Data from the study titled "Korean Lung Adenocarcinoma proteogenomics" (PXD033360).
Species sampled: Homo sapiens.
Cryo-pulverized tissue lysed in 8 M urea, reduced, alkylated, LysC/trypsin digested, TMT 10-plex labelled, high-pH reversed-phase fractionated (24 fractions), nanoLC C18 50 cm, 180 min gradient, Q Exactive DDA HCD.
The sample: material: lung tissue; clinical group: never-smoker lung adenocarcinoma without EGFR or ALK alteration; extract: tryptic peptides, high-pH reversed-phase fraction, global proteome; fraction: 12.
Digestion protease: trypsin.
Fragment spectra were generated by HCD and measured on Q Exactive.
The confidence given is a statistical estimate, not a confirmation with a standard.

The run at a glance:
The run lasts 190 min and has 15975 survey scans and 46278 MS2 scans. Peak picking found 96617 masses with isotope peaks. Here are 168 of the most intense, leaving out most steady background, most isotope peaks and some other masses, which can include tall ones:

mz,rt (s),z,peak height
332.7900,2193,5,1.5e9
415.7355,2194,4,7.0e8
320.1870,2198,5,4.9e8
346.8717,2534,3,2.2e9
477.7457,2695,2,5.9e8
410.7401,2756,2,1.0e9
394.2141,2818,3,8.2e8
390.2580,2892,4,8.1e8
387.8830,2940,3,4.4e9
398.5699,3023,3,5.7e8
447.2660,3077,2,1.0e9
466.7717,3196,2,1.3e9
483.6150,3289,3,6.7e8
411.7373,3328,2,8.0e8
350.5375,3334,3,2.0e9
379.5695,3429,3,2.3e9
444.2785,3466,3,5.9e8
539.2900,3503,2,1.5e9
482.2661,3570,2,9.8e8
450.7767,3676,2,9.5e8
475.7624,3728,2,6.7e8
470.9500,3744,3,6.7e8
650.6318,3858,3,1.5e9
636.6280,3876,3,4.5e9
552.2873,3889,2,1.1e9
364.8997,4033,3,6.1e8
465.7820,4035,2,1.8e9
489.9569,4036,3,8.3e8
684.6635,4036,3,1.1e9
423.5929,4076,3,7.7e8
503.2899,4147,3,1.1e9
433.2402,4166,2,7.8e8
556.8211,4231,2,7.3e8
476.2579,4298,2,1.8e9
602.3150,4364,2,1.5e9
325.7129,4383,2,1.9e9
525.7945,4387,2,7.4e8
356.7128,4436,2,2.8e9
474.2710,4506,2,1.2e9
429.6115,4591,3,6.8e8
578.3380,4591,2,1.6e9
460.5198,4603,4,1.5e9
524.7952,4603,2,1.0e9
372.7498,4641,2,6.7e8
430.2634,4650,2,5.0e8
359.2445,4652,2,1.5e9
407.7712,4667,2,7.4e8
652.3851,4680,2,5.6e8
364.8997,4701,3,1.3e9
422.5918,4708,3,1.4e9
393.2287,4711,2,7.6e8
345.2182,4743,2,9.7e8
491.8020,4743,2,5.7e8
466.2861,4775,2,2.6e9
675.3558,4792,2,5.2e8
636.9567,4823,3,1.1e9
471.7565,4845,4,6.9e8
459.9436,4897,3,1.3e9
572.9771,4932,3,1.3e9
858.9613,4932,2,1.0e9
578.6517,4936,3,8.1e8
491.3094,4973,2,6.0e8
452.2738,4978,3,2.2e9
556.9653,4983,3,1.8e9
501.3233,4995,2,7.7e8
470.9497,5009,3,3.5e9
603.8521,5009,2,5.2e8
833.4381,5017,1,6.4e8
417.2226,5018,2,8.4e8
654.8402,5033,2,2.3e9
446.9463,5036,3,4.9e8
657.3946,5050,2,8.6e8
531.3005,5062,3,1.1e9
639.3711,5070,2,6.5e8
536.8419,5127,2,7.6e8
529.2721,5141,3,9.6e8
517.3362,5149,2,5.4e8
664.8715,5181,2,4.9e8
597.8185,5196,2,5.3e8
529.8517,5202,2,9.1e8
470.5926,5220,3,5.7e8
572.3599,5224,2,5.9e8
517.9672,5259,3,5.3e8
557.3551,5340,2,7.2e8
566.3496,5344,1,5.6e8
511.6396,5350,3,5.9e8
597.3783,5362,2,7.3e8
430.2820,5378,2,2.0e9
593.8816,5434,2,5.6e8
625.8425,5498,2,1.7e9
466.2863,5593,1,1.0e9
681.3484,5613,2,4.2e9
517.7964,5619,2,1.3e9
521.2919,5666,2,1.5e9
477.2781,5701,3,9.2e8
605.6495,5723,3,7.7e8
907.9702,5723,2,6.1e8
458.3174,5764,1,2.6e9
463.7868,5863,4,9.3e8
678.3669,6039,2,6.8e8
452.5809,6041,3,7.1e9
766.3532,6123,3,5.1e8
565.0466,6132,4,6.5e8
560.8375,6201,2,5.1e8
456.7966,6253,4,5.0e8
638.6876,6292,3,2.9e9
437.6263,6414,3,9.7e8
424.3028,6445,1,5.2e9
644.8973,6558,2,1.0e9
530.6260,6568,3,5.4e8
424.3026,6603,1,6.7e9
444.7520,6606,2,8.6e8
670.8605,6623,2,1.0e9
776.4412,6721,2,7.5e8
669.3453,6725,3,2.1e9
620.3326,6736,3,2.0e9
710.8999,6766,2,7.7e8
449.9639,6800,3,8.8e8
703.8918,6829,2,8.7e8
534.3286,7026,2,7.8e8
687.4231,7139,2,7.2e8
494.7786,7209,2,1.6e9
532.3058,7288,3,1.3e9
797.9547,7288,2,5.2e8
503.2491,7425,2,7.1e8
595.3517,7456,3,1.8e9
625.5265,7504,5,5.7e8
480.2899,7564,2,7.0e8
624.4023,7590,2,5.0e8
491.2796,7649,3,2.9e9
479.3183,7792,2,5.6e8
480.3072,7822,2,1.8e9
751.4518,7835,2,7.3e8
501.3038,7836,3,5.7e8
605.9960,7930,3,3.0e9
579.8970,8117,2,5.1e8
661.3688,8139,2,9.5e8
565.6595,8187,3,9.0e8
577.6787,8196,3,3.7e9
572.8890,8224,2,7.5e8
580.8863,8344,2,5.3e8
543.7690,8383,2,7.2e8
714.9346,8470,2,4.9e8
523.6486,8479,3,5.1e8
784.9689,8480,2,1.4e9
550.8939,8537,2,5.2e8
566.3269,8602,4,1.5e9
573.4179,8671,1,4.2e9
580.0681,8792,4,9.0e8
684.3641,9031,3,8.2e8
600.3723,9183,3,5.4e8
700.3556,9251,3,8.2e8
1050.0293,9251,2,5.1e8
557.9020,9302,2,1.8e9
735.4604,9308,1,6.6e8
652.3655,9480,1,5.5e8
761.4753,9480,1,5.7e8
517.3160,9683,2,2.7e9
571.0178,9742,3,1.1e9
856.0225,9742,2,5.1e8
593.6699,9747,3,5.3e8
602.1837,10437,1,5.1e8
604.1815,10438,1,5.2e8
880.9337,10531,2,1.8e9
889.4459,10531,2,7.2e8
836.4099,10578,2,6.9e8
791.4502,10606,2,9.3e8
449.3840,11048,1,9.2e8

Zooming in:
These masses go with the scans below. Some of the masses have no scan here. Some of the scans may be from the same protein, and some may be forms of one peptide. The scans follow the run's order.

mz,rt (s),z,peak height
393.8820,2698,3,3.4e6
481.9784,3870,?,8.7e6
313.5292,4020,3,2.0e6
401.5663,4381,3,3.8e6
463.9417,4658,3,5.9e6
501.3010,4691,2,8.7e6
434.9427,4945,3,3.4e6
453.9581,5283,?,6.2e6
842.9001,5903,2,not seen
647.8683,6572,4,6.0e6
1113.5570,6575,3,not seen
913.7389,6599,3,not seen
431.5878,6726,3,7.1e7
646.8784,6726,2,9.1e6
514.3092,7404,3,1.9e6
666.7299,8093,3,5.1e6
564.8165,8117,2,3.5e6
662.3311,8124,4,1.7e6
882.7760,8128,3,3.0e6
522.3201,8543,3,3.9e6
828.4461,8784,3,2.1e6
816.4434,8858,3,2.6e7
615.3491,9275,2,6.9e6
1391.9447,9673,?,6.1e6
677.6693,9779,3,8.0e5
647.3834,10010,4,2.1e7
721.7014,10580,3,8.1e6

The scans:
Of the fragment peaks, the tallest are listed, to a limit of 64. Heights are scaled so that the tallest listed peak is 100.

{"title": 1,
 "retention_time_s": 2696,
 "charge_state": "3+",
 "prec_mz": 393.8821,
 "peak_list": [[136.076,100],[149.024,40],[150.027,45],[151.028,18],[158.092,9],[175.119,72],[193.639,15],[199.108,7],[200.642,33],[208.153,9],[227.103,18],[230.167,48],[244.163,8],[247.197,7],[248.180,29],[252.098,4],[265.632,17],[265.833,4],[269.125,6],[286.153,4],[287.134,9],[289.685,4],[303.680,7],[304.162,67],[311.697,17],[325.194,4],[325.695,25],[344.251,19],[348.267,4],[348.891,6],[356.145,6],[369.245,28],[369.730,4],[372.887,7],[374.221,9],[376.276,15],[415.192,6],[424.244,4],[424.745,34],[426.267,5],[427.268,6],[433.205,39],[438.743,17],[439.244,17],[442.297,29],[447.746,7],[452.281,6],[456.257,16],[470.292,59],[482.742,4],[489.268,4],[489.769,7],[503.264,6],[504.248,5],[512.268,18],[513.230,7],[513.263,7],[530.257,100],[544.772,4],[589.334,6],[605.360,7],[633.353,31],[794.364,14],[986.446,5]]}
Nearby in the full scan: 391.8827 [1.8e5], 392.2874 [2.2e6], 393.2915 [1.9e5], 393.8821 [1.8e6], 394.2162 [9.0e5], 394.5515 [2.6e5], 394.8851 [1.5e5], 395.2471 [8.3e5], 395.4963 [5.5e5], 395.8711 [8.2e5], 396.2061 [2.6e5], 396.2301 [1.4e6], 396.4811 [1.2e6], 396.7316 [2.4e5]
Sequence: [+229.1629]-RTYPEER - almost certain, 99%
Ions assigned:
136.076  immonium Y
530.257  y4
175.119  y1
304.162  y2
470.292  b2-NH3
433.205  y3
633.353  b3-NH3
325.695  b3++
227.103  internal PE
265.632  y4++
439.244  b5++ M+1
438.743  b5++
193.639  b1++
794.364  y6
158.092  y1-NH3
287.134  y2-NH3
374.221  b4++
244.163  b2++
199.108  internal PE-CO
513.230  y4-NH3
503.264  b6++
415.192  y3-H2O
356.145  internal PEE
286.153  y2-H2O

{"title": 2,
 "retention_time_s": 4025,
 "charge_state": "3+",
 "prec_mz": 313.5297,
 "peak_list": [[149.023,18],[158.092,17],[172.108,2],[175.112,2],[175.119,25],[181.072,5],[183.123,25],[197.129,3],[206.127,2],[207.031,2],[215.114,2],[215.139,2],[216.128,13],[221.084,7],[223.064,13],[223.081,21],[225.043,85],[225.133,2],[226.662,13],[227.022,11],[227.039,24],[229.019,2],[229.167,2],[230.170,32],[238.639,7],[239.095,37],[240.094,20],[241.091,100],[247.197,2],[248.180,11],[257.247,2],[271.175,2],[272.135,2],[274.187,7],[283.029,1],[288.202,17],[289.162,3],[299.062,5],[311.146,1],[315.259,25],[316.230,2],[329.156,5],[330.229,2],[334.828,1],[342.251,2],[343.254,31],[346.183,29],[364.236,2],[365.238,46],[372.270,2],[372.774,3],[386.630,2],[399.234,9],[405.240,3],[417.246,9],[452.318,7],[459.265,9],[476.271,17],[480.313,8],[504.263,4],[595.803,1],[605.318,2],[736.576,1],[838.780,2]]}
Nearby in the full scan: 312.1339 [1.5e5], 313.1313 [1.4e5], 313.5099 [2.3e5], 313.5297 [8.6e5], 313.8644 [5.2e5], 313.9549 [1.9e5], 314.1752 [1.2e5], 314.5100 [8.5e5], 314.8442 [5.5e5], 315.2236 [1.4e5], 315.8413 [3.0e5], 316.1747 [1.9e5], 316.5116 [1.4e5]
Sequence: [+229.1629]-LHLGGGR - almost certain, 98%
Ions assigned:
230.170  whole tag
343.254  b1
346.183  y4
315.259  a1
175.119  y1
158.092  y1-NH3
459.265  y5
480.313  b2
452.318  a2
329.156  y4-NH3
289.162  y3
272.135  y3-NH3
215.114  y2-NH3

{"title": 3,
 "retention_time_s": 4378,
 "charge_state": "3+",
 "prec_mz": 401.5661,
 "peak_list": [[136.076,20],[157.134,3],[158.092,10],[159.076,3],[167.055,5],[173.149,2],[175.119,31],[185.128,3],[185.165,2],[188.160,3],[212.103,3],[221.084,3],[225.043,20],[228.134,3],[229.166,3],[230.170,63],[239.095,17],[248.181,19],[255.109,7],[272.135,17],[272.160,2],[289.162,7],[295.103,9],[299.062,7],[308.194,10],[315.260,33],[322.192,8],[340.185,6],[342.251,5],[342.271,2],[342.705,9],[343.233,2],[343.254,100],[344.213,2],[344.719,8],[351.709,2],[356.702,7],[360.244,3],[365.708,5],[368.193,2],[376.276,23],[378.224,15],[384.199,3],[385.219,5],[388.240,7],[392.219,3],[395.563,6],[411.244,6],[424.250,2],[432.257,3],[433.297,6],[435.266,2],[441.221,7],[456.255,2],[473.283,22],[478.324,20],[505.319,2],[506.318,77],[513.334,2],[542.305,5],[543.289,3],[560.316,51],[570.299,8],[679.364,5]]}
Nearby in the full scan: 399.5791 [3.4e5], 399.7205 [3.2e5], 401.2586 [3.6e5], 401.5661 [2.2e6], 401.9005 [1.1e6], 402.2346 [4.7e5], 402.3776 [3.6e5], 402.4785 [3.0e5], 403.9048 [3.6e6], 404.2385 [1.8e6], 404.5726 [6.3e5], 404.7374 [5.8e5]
Sequence: [+229.1629]-LYHSALNR - almost certain, 99%
Ions assigned:
343.254  b1
506.318  b2
230.170  whole tag
560.316  y5
315.260  a1
175.119  y1
473.283  y4
136.076  immonium Y
478.324  a2
272.135  y2-NH3
158.092  y1-NH3
322.192  b3++
289.162  y2
356.702  b4-H2O++
340.185  y6-H2O++
395.563  precursor-H2O+++
365.708  b4++
679.364  y6-H2O
385.219  y3-NH3
542.305  y5-H2O
392.219  b5-H2O++
543.289  y5-NH3
185.128  internal AL
157.134  internal AL-CO
159.076  internal SA
228.134  internal LN
456.255  y4-NH3
272.160  internal SAL

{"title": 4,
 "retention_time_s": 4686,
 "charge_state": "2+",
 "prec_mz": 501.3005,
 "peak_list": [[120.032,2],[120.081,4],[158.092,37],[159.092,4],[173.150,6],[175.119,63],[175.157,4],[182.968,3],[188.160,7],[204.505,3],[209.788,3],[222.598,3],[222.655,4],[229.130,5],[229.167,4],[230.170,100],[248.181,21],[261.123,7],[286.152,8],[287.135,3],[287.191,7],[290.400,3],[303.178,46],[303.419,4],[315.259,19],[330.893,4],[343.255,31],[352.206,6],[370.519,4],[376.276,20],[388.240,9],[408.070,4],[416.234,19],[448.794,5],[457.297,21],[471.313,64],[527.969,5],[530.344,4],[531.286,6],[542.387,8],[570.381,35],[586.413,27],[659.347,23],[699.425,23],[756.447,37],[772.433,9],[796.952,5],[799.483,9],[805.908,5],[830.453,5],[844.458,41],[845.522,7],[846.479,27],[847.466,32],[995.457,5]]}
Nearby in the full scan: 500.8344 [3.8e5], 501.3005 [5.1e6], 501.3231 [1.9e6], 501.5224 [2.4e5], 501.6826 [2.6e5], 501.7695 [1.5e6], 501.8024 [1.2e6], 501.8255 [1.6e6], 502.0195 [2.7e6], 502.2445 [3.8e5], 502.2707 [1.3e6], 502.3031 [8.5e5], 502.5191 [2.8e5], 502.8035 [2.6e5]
Sequence: [+229.1629]-LQVEGAR - almost certain, 99%
Ions assigned:
230.170  whole tag
471.313  b2
175.119  y1
303.178  y3
756.447  b5
158.092  y1-NH3
570.381  b3
343.255  b1
699.425  b4
659.347  y6
315.259  a1
542.387  a3
286.152  y3-NH3
531.286  y5
229.130  y2-NH3

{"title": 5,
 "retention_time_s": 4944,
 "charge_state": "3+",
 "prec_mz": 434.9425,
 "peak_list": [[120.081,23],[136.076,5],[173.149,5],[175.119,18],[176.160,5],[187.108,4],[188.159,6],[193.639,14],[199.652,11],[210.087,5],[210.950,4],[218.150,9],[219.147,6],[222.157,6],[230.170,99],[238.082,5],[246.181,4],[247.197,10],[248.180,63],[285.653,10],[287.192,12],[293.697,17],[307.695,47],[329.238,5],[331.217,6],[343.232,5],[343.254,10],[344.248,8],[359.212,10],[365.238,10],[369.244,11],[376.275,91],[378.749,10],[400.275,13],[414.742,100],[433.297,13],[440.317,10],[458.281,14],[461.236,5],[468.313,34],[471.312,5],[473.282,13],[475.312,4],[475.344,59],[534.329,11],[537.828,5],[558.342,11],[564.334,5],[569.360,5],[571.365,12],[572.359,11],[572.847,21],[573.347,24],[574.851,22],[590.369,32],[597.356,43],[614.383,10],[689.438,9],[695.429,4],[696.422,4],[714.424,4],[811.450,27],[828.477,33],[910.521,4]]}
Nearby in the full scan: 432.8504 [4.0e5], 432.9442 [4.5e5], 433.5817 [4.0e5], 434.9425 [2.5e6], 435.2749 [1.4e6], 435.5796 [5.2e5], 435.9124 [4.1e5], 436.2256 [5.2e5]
Sequence: [+229.1629]-RDIVDVK[+229.1629] - more likely than not, 75%
Ions assigned:
414.742  b5++
230.170  whole tag
376.275  y1
475.344  y2
307.695  b3++
597.356  b3-NH3
828.477  b5
590.369  y3
811.450  b5-NH3
573.347  y3-NH3
193.639  b1++
572.359  y3-H2O
614.383  b3
689.438  y4
696.422  b4-NH3
910.521  b6-NH3

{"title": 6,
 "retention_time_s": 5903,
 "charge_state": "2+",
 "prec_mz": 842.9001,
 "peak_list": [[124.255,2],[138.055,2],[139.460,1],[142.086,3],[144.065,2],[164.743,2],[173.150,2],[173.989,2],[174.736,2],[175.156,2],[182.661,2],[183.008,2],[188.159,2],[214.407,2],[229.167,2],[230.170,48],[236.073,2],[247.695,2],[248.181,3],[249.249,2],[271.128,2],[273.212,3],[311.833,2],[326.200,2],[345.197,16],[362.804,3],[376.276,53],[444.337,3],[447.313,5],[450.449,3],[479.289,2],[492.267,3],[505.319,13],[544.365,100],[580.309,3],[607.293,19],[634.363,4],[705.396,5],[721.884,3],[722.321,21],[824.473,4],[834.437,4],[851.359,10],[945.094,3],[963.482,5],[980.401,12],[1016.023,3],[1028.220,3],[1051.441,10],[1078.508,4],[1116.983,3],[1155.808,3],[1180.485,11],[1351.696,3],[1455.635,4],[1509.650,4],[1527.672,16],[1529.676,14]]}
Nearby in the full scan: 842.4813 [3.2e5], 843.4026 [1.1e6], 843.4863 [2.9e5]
Sequence: [+229.1629]-DFDDEEAEEK[+229.1629] - almost certain, 99%
Ions assigned:
376.276  y1
230.170  whole tag
722.321  b4
607.293  b3
345.197  b1
505.319  y2
980.401  b6
1180.485  b8
1051.441  b7
851.359  b5
705.396  y4
963.482  y6
834.437  y5
1078.508  y7
634.363  y3
492.267  b2

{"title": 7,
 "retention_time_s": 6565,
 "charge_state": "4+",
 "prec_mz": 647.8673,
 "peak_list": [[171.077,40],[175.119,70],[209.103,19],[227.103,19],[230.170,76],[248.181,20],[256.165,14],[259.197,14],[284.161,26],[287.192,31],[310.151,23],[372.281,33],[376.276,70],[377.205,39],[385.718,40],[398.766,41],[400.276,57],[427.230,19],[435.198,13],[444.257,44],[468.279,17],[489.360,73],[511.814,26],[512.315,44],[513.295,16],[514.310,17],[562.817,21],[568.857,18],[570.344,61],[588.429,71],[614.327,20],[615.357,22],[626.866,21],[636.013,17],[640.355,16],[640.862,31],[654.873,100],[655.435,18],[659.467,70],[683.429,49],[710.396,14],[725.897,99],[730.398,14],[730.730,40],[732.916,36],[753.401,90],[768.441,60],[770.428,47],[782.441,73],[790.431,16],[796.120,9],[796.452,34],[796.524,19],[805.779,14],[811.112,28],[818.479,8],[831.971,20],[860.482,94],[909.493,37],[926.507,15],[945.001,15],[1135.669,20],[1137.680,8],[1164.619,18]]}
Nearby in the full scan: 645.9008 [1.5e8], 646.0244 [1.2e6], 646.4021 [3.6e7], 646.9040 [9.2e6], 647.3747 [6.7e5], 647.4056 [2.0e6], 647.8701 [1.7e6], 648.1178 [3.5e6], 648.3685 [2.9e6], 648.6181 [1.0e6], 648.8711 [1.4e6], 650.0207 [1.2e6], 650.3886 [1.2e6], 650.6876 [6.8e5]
Sequence: [+229.1629]-GLP[+15.9949]GLP[+15.9949]GRDGVP[+15.9949]GLVGVP[+15.9949]GRP[+15.9949]GVR - more likely than not, 75%
Ions assigned:
654.873  y13++
725.897  b13++
860.482  b16++
753.401  y7-NH3
230.170  whole tag
782.441  b14++
175.119  y1
570.344  b4
400.276  b2
683.429  b5
770.428  y7
444.257  y4
171.077  internal P[+15.9949]G
385.718  y7++
377.205  y7-NH3++
909.493  y9-NH3
732.916  y15++
372.281  a2
287.192  b1
640.862  b11++
284.161  internal LP[+15.9949]G
562.817  b9++
831.971  b15++
427.230  y4-NH3
1164.619  b10-NH3
655.435  a5
636.013  y19+++
790.431  y16++
640.355  y6-NH3
513.295  y10++
945.001  y19-NH3++
259.197  a1
256.165  internal VGV
730.398  y22+++

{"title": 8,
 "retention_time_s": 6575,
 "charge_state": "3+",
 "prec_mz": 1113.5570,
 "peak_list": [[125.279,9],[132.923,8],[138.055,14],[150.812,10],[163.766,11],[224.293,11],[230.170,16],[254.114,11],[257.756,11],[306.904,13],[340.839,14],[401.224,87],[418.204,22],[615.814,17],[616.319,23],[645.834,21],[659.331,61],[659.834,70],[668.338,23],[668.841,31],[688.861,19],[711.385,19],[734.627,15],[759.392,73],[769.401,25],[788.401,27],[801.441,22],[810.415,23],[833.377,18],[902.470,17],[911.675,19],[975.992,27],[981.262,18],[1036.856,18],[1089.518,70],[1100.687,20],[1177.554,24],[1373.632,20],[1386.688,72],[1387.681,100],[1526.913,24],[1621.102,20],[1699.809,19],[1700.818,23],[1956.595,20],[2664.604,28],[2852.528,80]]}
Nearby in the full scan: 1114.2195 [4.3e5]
Sequence: [+229.1629]-RNSVDTATSSSLSTPSEPLSPTSSLGEERN as its M+3 isotope - about even, 60%
Ions assigned:
1387.681  y13 M+1
401.224  b5++
759.392  b13-H2O++
1386.688  y13
659.834  b11-H2O++ M+1
1089.518  y10
659.331  b11-H2O++
668.841  b11++ M+1
668.338  b11++
1700.818  y16 M+1
616.319  b10-H2O++ M+1
418.204  y3
801.441  b5
1699.809  y16
615.814  b10-H2O++
230.170  whole tag

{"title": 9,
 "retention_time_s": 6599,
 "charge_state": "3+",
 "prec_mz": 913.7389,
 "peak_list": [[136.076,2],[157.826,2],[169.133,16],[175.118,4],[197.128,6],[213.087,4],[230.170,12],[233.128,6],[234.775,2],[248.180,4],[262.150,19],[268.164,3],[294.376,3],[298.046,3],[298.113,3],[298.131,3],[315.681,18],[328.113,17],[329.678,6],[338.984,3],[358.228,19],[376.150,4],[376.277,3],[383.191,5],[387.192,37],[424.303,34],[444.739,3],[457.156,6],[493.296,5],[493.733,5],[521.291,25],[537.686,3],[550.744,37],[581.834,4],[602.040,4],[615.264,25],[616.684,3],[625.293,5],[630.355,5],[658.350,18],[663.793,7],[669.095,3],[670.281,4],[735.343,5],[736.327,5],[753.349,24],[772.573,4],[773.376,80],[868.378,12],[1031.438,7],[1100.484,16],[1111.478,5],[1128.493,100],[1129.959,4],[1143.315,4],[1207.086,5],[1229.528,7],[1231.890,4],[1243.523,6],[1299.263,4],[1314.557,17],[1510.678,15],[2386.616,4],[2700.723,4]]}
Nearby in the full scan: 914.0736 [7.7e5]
Sequence: [+229.1629]-QYHDPDDEPVADPYDQSFESR - almost certain, 99%
Ions assigned:
1128.493  y9
773.376  b4
550.744  b7++
387.192  b4++
615.264  b8++
521.291  b2
753.349  y6
262.150  y2
358.228  b1
658.350  b3
1314.557  y11
328.113  internal DPD
169.133  internal PV-CO
1100.484  b7
1510.678  y13
868.378  y7
230.170  whole tag
1229.528  b8
663.793  b9++
1031.438  y8
329.678  b3++
457.156  internal PDDE
197.128  internal PV
1243.523  y10
383.191  internal PVAD
735.343  y6-H2O
736.327  y6-NH3
630.355  a3
493.296  a2
625.293  y5
175.118  y1
213.087  internal DP
376.150  internal DPY
268.164  internal PVA
136.076  immonium Y

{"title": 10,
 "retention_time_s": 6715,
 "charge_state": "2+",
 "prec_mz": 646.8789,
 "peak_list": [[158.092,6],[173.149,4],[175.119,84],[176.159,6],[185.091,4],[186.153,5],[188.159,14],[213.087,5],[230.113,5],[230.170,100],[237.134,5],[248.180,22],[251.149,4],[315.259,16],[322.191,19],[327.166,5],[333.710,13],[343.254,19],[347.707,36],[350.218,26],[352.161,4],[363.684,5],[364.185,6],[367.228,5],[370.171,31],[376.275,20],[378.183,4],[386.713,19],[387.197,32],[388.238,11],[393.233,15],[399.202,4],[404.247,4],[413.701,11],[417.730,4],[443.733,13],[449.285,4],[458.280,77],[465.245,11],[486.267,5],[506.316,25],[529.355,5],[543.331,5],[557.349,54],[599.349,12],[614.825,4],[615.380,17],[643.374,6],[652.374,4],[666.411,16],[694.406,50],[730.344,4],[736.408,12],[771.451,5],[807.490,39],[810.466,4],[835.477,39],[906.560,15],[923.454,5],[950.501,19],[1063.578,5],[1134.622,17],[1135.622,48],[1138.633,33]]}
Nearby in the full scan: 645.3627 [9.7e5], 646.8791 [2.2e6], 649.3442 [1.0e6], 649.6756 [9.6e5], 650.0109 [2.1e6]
Sequence: [+229.1629]-IDVHLVPDR - almost certain, 99%
Ions assigned:
230.170  whole tag
175.119  y1
458.280  b2
557.349  b3
694.406  b4
835.477  y7
807.490  b5
347.707  b4++
387.197  y3
370.171  y3-NH3
350.218  internal VHL
343.254  b1
950.501  y8
315.259  a1
666.411  a4
906.560  b6
599.349  y5
736.408  y6
465.245  internal DVHL
158.092  y1-NH3
237.134  internal VH
213.087  internal PD
529.355  a3
486.267  y4
251.149  internal HL
352.161  internal DVH
404.247  b5++
185.091  internal PD-CO
449.285  internal VHLV

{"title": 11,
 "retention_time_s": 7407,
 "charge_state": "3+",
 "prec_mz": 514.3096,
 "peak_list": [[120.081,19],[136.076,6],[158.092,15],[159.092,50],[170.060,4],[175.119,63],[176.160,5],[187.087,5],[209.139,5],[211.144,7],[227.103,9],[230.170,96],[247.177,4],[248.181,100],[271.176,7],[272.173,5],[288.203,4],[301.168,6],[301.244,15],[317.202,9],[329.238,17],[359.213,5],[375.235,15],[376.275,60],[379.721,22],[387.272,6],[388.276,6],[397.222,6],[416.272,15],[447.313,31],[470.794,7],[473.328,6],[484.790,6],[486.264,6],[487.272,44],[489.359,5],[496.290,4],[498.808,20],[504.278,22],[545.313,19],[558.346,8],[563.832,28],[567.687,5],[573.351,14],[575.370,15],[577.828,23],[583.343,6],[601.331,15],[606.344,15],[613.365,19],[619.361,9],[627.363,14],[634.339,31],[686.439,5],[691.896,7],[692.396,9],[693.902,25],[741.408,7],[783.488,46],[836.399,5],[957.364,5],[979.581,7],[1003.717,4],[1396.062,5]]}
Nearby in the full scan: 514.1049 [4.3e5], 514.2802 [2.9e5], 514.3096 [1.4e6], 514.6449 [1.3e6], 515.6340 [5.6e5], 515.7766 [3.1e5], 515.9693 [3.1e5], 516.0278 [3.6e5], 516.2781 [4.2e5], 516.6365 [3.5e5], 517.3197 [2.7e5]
Sequence: [+229.1629]-SVEGRPLWVLR - almost certain, 99%
Ions assigned:
230.170  whole tag
175.119  y1
159.092  immonium W
783.488  y6
577.828  b8++
379.721  b5++
498.808  y8++
545.313  b3
158.092  y1-NH3
416.272  b2
573.351  y4
627.363  b9++
317.202  b1
741.408  b5-NH3
271.176  y2-NH3
979.581  y8-NH3
388.276  a2
397.222  internal PLW
387.272  y3
484.790  b7++
686.439  y5
496.290  internal PLWV
288.203  y2

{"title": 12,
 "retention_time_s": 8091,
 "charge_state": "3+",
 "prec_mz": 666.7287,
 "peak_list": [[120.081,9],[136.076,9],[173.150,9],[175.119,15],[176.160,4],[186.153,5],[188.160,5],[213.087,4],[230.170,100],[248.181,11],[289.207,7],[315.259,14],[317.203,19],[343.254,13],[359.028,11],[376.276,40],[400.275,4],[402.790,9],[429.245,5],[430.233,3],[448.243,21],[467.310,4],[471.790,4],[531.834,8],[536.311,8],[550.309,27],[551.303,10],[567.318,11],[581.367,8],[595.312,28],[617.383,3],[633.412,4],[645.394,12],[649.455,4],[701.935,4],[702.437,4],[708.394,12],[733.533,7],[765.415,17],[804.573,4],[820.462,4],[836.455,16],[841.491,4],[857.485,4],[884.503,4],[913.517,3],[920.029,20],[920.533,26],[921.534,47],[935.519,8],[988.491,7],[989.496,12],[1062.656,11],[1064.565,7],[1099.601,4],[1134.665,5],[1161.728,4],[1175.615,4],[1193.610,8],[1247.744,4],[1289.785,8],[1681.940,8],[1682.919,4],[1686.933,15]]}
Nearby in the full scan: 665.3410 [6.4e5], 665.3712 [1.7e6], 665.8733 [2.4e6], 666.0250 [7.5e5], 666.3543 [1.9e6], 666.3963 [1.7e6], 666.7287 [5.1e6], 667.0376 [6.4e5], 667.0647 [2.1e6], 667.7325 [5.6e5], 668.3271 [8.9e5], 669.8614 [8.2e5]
Sequence: no reliable match

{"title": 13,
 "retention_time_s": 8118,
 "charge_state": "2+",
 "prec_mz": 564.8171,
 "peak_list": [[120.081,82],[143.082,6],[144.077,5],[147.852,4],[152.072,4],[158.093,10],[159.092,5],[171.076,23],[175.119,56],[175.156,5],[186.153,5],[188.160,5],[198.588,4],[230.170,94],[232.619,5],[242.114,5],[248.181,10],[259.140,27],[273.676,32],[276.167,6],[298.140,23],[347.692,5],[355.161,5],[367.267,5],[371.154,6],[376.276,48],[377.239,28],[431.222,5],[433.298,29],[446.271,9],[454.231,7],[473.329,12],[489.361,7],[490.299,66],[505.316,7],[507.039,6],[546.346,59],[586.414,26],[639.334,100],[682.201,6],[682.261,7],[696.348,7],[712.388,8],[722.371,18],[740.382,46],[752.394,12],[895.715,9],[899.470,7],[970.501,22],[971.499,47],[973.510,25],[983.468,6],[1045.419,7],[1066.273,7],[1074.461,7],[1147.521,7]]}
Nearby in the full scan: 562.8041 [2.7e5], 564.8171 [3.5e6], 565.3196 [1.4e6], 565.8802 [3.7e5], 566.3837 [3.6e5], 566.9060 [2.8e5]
Sequence: [+229.1629]-FFDTITR - highly likely, 95%
Ions assigned:
639.334  b3
230.170  whole tag
120.081  immonium F
490.299  y4
175.119  y1
740.382  b4
377.239  b1
259.140  y2-NH3
722.371  b4-H2O
752.394  y6
158.093  y1-NH3
712.388  a4
276.167  y2

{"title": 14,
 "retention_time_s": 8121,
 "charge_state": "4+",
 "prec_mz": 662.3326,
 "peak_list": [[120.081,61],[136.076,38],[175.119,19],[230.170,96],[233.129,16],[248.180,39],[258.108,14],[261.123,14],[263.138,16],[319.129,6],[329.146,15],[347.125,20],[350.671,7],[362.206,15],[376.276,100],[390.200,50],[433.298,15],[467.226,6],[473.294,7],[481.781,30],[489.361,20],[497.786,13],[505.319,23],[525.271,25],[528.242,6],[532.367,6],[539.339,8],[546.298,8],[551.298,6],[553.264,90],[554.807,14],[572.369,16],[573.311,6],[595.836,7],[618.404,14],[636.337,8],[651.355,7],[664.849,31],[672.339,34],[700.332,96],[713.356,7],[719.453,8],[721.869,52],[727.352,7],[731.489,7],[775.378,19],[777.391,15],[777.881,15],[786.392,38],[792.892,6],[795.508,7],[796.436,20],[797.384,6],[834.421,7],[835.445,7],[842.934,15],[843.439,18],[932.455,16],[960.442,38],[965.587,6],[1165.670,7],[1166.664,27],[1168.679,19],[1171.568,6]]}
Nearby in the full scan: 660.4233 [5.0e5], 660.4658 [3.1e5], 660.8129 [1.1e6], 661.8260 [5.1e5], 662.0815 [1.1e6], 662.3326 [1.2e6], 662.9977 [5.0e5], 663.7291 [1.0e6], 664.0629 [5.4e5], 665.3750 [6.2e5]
Sequence: [+229.1629]-C[+57.0215]YFPYLENGYNQNYGRK[+229.1629] as its M+2 isotope - almost certain, 99%
Ions assigned:
376.276  y1
700.332  b3
230.170  whole tag
553.264  b2
120.081  immonium F
721.869  y10++
390.200  b1
960.442  b5
136.076  immonium Y
786.392  y11++
672.339  a3
664.849  y9++
525.271  a2
843.439  y12++ M+1
932.455  a5
233.129  internal PY-CO
572.369  y3-NH3
777.881  y11-NH3++
842.934  y12++
362.206  a1
777.391  y11-H2O++
554.807  y7++
261.123  internal PY
497.786  y6++
636.337  y8++
546.298  y7-NH3++
834.421  y12-NH3++
713.356  y10-NH3++
797.384  b4

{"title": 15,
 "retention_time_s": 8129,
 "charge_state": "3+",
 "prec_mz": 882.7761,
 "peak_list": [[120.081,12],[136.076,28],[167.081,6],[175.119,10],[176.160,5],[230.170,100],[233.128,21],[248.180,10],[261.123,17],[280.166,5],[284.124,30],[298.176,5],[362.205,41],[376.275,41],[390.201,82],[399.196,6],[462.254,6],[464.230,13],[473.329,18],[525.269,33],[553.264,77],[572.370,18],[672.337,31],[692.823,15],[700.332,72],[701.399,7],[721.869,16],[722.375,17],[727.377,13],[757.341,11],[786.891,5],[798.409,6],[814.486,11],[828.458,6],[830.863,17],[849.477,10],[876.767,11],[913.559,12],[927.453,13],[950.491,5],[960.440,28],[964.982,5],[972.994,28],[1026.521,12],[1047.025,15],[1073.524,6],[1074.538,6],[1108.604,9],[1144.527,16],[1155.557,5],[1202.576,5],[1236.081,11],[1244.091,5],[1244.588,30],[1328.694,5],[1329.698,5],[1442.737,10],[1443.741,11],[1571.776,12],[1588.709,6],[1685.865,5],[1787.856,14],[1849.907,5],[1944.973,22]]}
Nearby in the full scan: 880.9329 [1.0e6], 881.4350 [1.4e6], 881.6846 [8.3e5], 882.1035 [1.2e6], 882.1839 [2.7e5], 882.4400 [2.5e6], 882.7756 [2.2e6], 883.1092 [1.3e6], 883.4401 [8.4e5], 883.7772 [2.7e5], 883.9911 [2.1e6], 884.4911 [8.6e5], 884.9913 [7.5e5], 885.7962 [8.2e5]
Sequence: [+229.1629]-C[+57.0215]YFPYLENGYNQNYGRK[+229.1629] as its M+2 isotope - almost certain, 99%
Ions assigned:
230.170  whole tag
390.201  b1
553.264  b2
700.332  b3
376.275  y1
362.205  a1
525.269  a2
672.337  a3
972.994  y14++
136.076  immonium Y
960.440  b5
1944.973  y14
233.128  internal PY-CO
572.370  y3-NH3
722.375  y10++ M+1
261.123  internal PY
721.869  y10++
120.081  immonium F
1571.776  y11
1443.741  y10 M+1
1442.737  y10
849.477  y5-NH3
1108.604  y7
1073.524  b6
1202.576  b7
1329.698  y9 M+1
1328.694  y9

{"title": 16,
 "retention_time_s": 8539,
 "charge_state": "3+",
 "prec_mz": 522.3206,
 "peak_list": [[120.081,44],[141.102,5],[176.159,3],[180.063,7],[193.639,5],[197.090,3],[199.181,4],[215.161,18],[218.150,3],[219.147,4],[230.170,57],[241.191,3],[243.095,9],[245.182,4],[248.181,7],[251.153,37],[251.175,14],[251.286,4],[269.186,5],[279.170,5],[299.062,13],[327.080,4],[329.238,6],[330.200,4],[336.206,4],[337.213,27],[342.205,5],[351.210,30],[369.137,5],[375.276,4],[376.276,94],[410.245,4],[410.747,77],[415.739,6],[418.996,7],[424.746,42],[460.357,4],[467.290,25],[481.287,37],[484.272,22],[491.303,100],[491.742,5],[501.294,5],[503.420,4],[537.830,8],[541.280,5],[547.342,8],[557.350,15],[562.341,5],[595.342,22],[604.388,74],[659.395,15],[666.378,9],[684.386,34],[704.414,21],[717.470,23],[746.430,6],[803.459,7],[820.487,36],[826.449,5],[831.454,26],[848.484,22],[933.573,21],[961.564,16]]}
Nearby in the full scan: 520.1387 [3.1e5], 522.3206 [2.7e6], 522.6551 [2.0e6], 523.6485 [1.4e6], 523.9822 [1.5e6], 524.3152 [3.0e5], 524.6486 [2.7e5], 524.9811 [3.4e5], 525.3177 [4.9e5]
Sequence: [+229.1629]-RDLSFLLDK[+229.1629] - almost certain, 99%
Ions assigned:
491.303  y2
376.276  y1
604.388  y3
230.170  whole tag
120.081  immonium F
424.746  b5++
481.287  b6++
251.153  b2++
820.487  a5
684.386  b4-NH3
351.210  b4++
831.454  b5-NH3
717.470  y4
848.484  b5
484.272  b2-NH3
595.342  b8++
933.573  a6
961.564  b6
537.830  b7++
415.739  b5-H2O++
342.205  b4-H2O++
501.294  b2
193.639  b1++

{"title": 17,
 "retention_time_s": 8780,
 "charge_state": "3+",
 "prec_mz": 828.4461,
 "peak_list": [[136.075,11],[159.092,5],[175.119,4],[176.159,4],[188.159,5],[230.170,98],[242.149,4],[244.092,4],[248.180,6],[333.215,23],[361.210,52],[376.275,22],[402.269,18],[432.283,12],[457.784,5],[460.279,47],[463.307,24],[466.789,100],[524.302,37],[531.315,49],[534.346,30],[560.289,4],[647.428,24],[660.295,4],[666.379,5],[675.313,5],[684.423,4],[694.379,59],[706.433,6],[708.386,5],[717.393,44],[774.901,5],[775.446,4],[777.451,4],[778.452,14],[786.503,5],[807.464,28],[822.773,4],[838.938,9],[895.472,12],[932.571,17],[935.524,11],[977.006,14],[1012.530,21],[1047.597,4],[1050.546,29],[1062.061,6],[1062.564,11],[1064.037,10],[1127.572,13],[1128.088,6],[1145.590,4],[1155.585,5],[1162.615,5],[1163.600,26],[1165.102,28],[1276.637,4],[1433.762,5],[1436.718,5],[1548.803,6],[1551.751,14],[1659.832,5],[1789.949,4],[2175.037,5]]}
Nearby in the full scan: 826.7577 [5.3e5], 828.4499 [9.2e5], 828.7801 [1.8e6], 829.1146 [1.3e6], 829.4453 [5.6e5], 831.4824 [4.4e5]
Sequence: [+229.1629]-MVAYLQDSALDDERLASK[+229.1629] - almost certain, 99%
Ions assigned:
466.789  y6++
230.170  whole tag
694.379  b4
361.210  b1
531.315  b3
460.279  b2
717.393  y11++
524.302  y7++
534.346  y3
1050.546  b7
807.464  b5
463.307  y2
647.428  y4
333.215  a1
376.275  y1
1012.530  y16++
402.269  y5++
932.571  y6
1551.751  b12
977.006  y15++
432.283  a2
895.472  y14++
935.524  b6
136.075  immonium Y
1062.564  y17++ M+1
838.938  y13++
1548.803  y12
1062.061  y17++
1436.718  b11
457.784  y6-H2O++
1162.615  y8
1659.832  y13-NH3
666.379  a4
774.901  y12++
708.386  y11-H2O++
786.503  y5-NH3
822.773  precursor-NH3+++
242.149  internal LQ
1047.597  y7
244.092  internal QD
1145.590  y8-NH3
1789.949  y14

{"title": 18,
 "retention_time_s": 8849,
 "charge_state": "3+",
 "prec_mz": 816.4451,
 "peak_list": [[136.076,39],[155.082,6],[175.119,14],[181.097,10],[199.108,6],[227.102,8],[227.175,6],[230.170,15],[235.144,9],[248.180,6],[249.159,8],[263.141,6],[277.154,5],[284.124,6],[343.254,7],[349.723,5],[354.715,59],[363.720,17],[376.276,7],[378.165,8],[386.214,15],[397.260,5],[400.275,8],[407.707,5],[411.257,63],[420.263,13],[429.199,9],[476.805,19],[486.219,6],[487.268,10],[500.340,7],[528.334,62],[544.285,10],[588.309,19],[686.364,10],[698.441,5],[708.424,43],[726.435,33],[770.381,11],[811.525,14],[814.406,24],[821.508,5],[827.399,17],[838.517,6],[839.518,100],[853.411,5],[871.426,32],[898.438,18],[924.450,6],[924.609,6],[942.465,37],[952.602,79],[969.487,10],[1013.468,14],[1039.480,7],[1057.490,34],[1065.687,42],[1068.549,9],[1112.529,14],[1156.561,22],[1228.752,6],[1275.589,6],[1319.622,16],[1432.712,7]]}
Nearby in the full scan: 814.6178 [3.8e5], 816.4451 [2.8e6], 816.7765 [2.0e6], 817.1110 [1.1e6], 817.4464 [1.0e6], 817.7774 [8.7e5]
Sequence: no peptide assigned

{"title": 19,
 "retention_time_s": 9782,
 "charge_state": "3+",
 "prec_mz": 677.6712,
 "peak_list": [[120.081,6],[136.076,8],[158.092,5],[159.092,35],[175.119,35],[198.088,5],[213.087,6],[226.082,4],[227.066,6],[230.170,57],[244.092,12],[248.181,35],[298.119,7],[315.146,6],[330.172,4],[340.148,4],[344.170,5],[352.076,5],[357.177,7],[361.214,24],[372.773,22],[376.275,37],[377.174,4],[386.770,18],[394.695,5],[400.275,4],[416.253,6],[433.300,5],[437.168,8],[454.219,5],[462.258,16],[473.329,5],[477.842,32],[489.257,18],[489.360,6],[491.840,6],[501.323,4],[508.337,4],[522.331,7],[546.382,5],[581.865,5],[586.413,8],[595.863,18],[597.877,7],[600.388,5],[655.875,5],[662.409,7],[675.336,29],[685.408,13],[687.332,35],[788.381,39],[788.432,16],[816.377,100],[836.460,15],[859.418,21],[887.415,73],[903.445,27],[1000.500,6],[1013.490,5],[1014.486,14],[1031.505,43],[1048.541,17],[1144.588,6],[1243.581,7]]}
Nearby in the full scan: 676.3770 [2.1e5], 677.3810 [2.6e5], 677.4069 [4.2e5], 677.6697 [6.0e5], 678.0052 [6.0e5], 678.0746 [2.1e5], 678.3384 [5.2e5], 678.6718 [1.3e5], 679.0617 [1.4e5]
Sequence: [+229.1629]-MTD[-18.0106]QEAIQDLWQWR - highly likely, 85%
Ions assigned:
816.377  b5
887.415  b6
230.170  whole tag
1031.505  y7
788.381  a5
687.332  b4
159.092  immonium W
175.119  y1
675.336  y4
903.445  y6
361.214  b1
859.418  a6
489.257  y3
462.258  b2
1014.486  y7-NH3
244.092  internal QD
357.177  internal IQD
1243.581  b9
1144.588  y8
315.146  internal WQ
1000.500  b7
1013.490  y7-H2O
158.092  y1-NH3
344.170  y2-NH3
198.088  internal D[-18.0106]Q-CO
226.082  internal D[-18.0106]Q

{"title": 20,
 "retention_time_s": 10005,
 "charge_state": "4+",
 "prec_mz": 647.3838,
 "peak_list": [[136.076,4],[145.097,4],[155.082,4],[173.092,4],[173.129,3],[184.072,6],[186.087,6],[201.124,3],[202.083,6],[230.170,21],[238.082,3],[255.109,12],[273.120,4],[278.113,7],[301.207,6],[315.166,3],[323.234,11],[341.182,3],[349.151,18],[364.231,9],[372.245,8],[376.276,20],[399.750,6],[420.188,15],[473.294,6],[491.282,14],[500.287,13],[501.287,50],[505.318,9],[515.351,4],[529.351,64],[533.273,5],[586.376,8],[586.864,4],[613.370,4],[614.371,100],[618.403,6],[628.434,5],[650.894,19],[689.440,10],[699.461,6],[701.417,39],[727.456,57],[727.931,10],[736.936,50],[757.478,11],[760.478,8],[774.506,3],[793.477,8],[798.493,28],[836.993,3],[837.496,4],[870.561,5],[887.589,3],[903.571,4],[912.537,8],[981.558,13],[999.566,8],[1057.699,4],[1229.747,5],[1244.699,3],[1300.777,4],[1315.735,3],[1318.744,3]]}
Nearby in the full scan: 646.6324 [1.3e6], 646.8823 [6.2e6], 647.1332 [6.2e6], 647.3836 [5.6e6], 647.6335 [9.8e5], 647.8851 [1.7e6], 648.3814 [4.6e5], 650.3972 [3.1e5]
Sequence: unidentified

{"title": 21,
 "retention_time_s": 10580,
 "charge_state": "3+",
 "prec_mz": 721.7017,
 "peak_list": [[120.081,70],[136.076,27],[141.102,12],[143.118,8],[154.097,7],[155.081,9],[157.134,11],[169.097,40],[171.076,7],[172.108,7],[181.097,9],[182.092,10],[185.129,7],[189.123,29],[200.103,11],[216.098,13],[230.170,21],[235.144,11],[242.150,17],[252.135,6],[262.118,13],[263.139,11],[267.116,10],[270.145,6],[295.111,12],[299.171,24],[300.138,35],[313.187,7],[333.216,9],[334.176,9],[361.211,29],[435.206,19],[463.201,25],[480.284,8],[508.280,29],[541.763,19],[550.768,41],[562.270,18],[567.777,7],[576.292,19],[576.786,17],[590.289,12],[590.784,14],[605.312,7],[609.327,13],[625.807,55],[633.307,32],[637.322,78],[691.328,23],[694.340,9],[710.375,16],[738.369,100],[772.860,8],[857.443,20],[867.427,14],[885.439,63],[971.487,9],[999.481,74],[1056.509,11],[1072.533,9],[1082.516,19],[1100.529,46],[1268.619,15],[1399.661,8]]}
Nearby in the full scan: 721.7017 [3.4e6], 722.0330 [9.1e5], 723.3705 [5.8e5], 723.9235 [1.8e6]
Sequence: unidentified

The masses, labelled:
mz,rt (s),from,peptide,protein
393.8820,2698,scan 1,[+229.1629]-RTYPEER,YLPM1
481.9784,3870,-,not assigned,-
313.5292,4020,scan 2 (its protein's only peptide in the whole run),[+229.1629]-LHLGGGR,SEMA4C (rests on one peptide)
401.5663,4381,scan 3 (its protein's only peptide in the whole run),[+229.1629]-LYHSALNR,CFAP97 (rests on one peptide)
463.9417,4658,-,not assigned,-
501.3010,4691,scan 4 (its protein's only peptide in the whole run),[+229.1629]-LQVEGAR,SIGLEC1 (rests on one peptide)
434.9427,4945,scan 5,[+229.1629]-RDIVDVK[+229.1629] (uncertain),-
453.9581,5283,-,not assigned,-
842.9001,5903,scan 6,[+229.1629]-DFDDEEAEEK[+229.1629],NPM1
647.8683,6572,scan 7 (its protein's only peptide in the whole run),[+229.1629]-GLP[+15.9949]GLP[+15.9949]GRDGVP[+15.9949]GLVGVP[+15.9949]GRP[+15.9949]GVR (uncertain),"COL21A1, if the peptide is right (rests on one peptide)"
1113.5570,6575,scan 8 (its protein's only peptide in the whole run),[+229.1629]-RNSVDTATSSSLSTPSEPLSPTSSLGEERN as its M+3 isotope (uncertain),"GYS1, if the peptide is right (rests on one peptide)"
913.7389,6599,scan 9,[+229.1629]-QYHDPDDEPVADPYDQSFESR,MAPK14
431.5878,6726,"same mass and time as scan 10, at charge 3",[+229.1629]-IDVHLVPDR,CFH
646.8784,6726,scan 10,[+229.1629]-IDVHLVPDR,CFH
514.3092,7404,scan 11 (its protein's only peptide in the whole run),[+229.1629]-SVEGRPLWVLR,CPD (rests on one peptide)
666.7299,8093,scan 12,not assigned,-
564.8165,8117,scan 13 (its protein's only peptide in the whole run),[+229.1629]-FFDTITR,NRDE2 (rests on one peptide)
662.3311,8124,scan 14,[+229.1629]-C[+57.0215]YFPYLENGYNQNYGRK[+229.1629] as its M+2 isotope,CFH (or a close relative)
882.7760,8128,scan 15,[+229.1629]-C[+57.0215]YFPYLENGYNQNYGRK[+229.1629] as its M+2 isotope,CFH (or a close relative)
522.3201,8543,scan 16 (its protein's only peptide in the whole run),[+229.1629]-RDLSFLLDK[+229.1629],PHF2 (rests on one peptide)
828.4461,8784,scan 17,[+229.1629]-MVAYLQDSALDDERLASK[+229.1629],GIGYF2
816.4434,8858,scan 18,not assigned,-
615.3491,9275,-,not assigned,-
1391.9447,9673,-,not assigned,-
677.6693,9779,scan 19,[+229.1629]-MTD[-18.0106]QEAIQDLWQWR,NPM1
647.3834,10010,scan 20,not assigned,-
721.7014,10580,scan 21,not assigned,-

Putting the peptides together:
- Scans 6 and 19: 2 peptides of Nucleophosmin (NPM1, P06748). These scans cover residues 180-189 and 278-291 of its 294 residues.
- Scans 10, 14 and 15: 2 peptides of Complement factor H (CFH, P08603). These scans cover residues 389-405 and 574-582 of its 1231 residues. 1 of the peptides could also come from a close relative.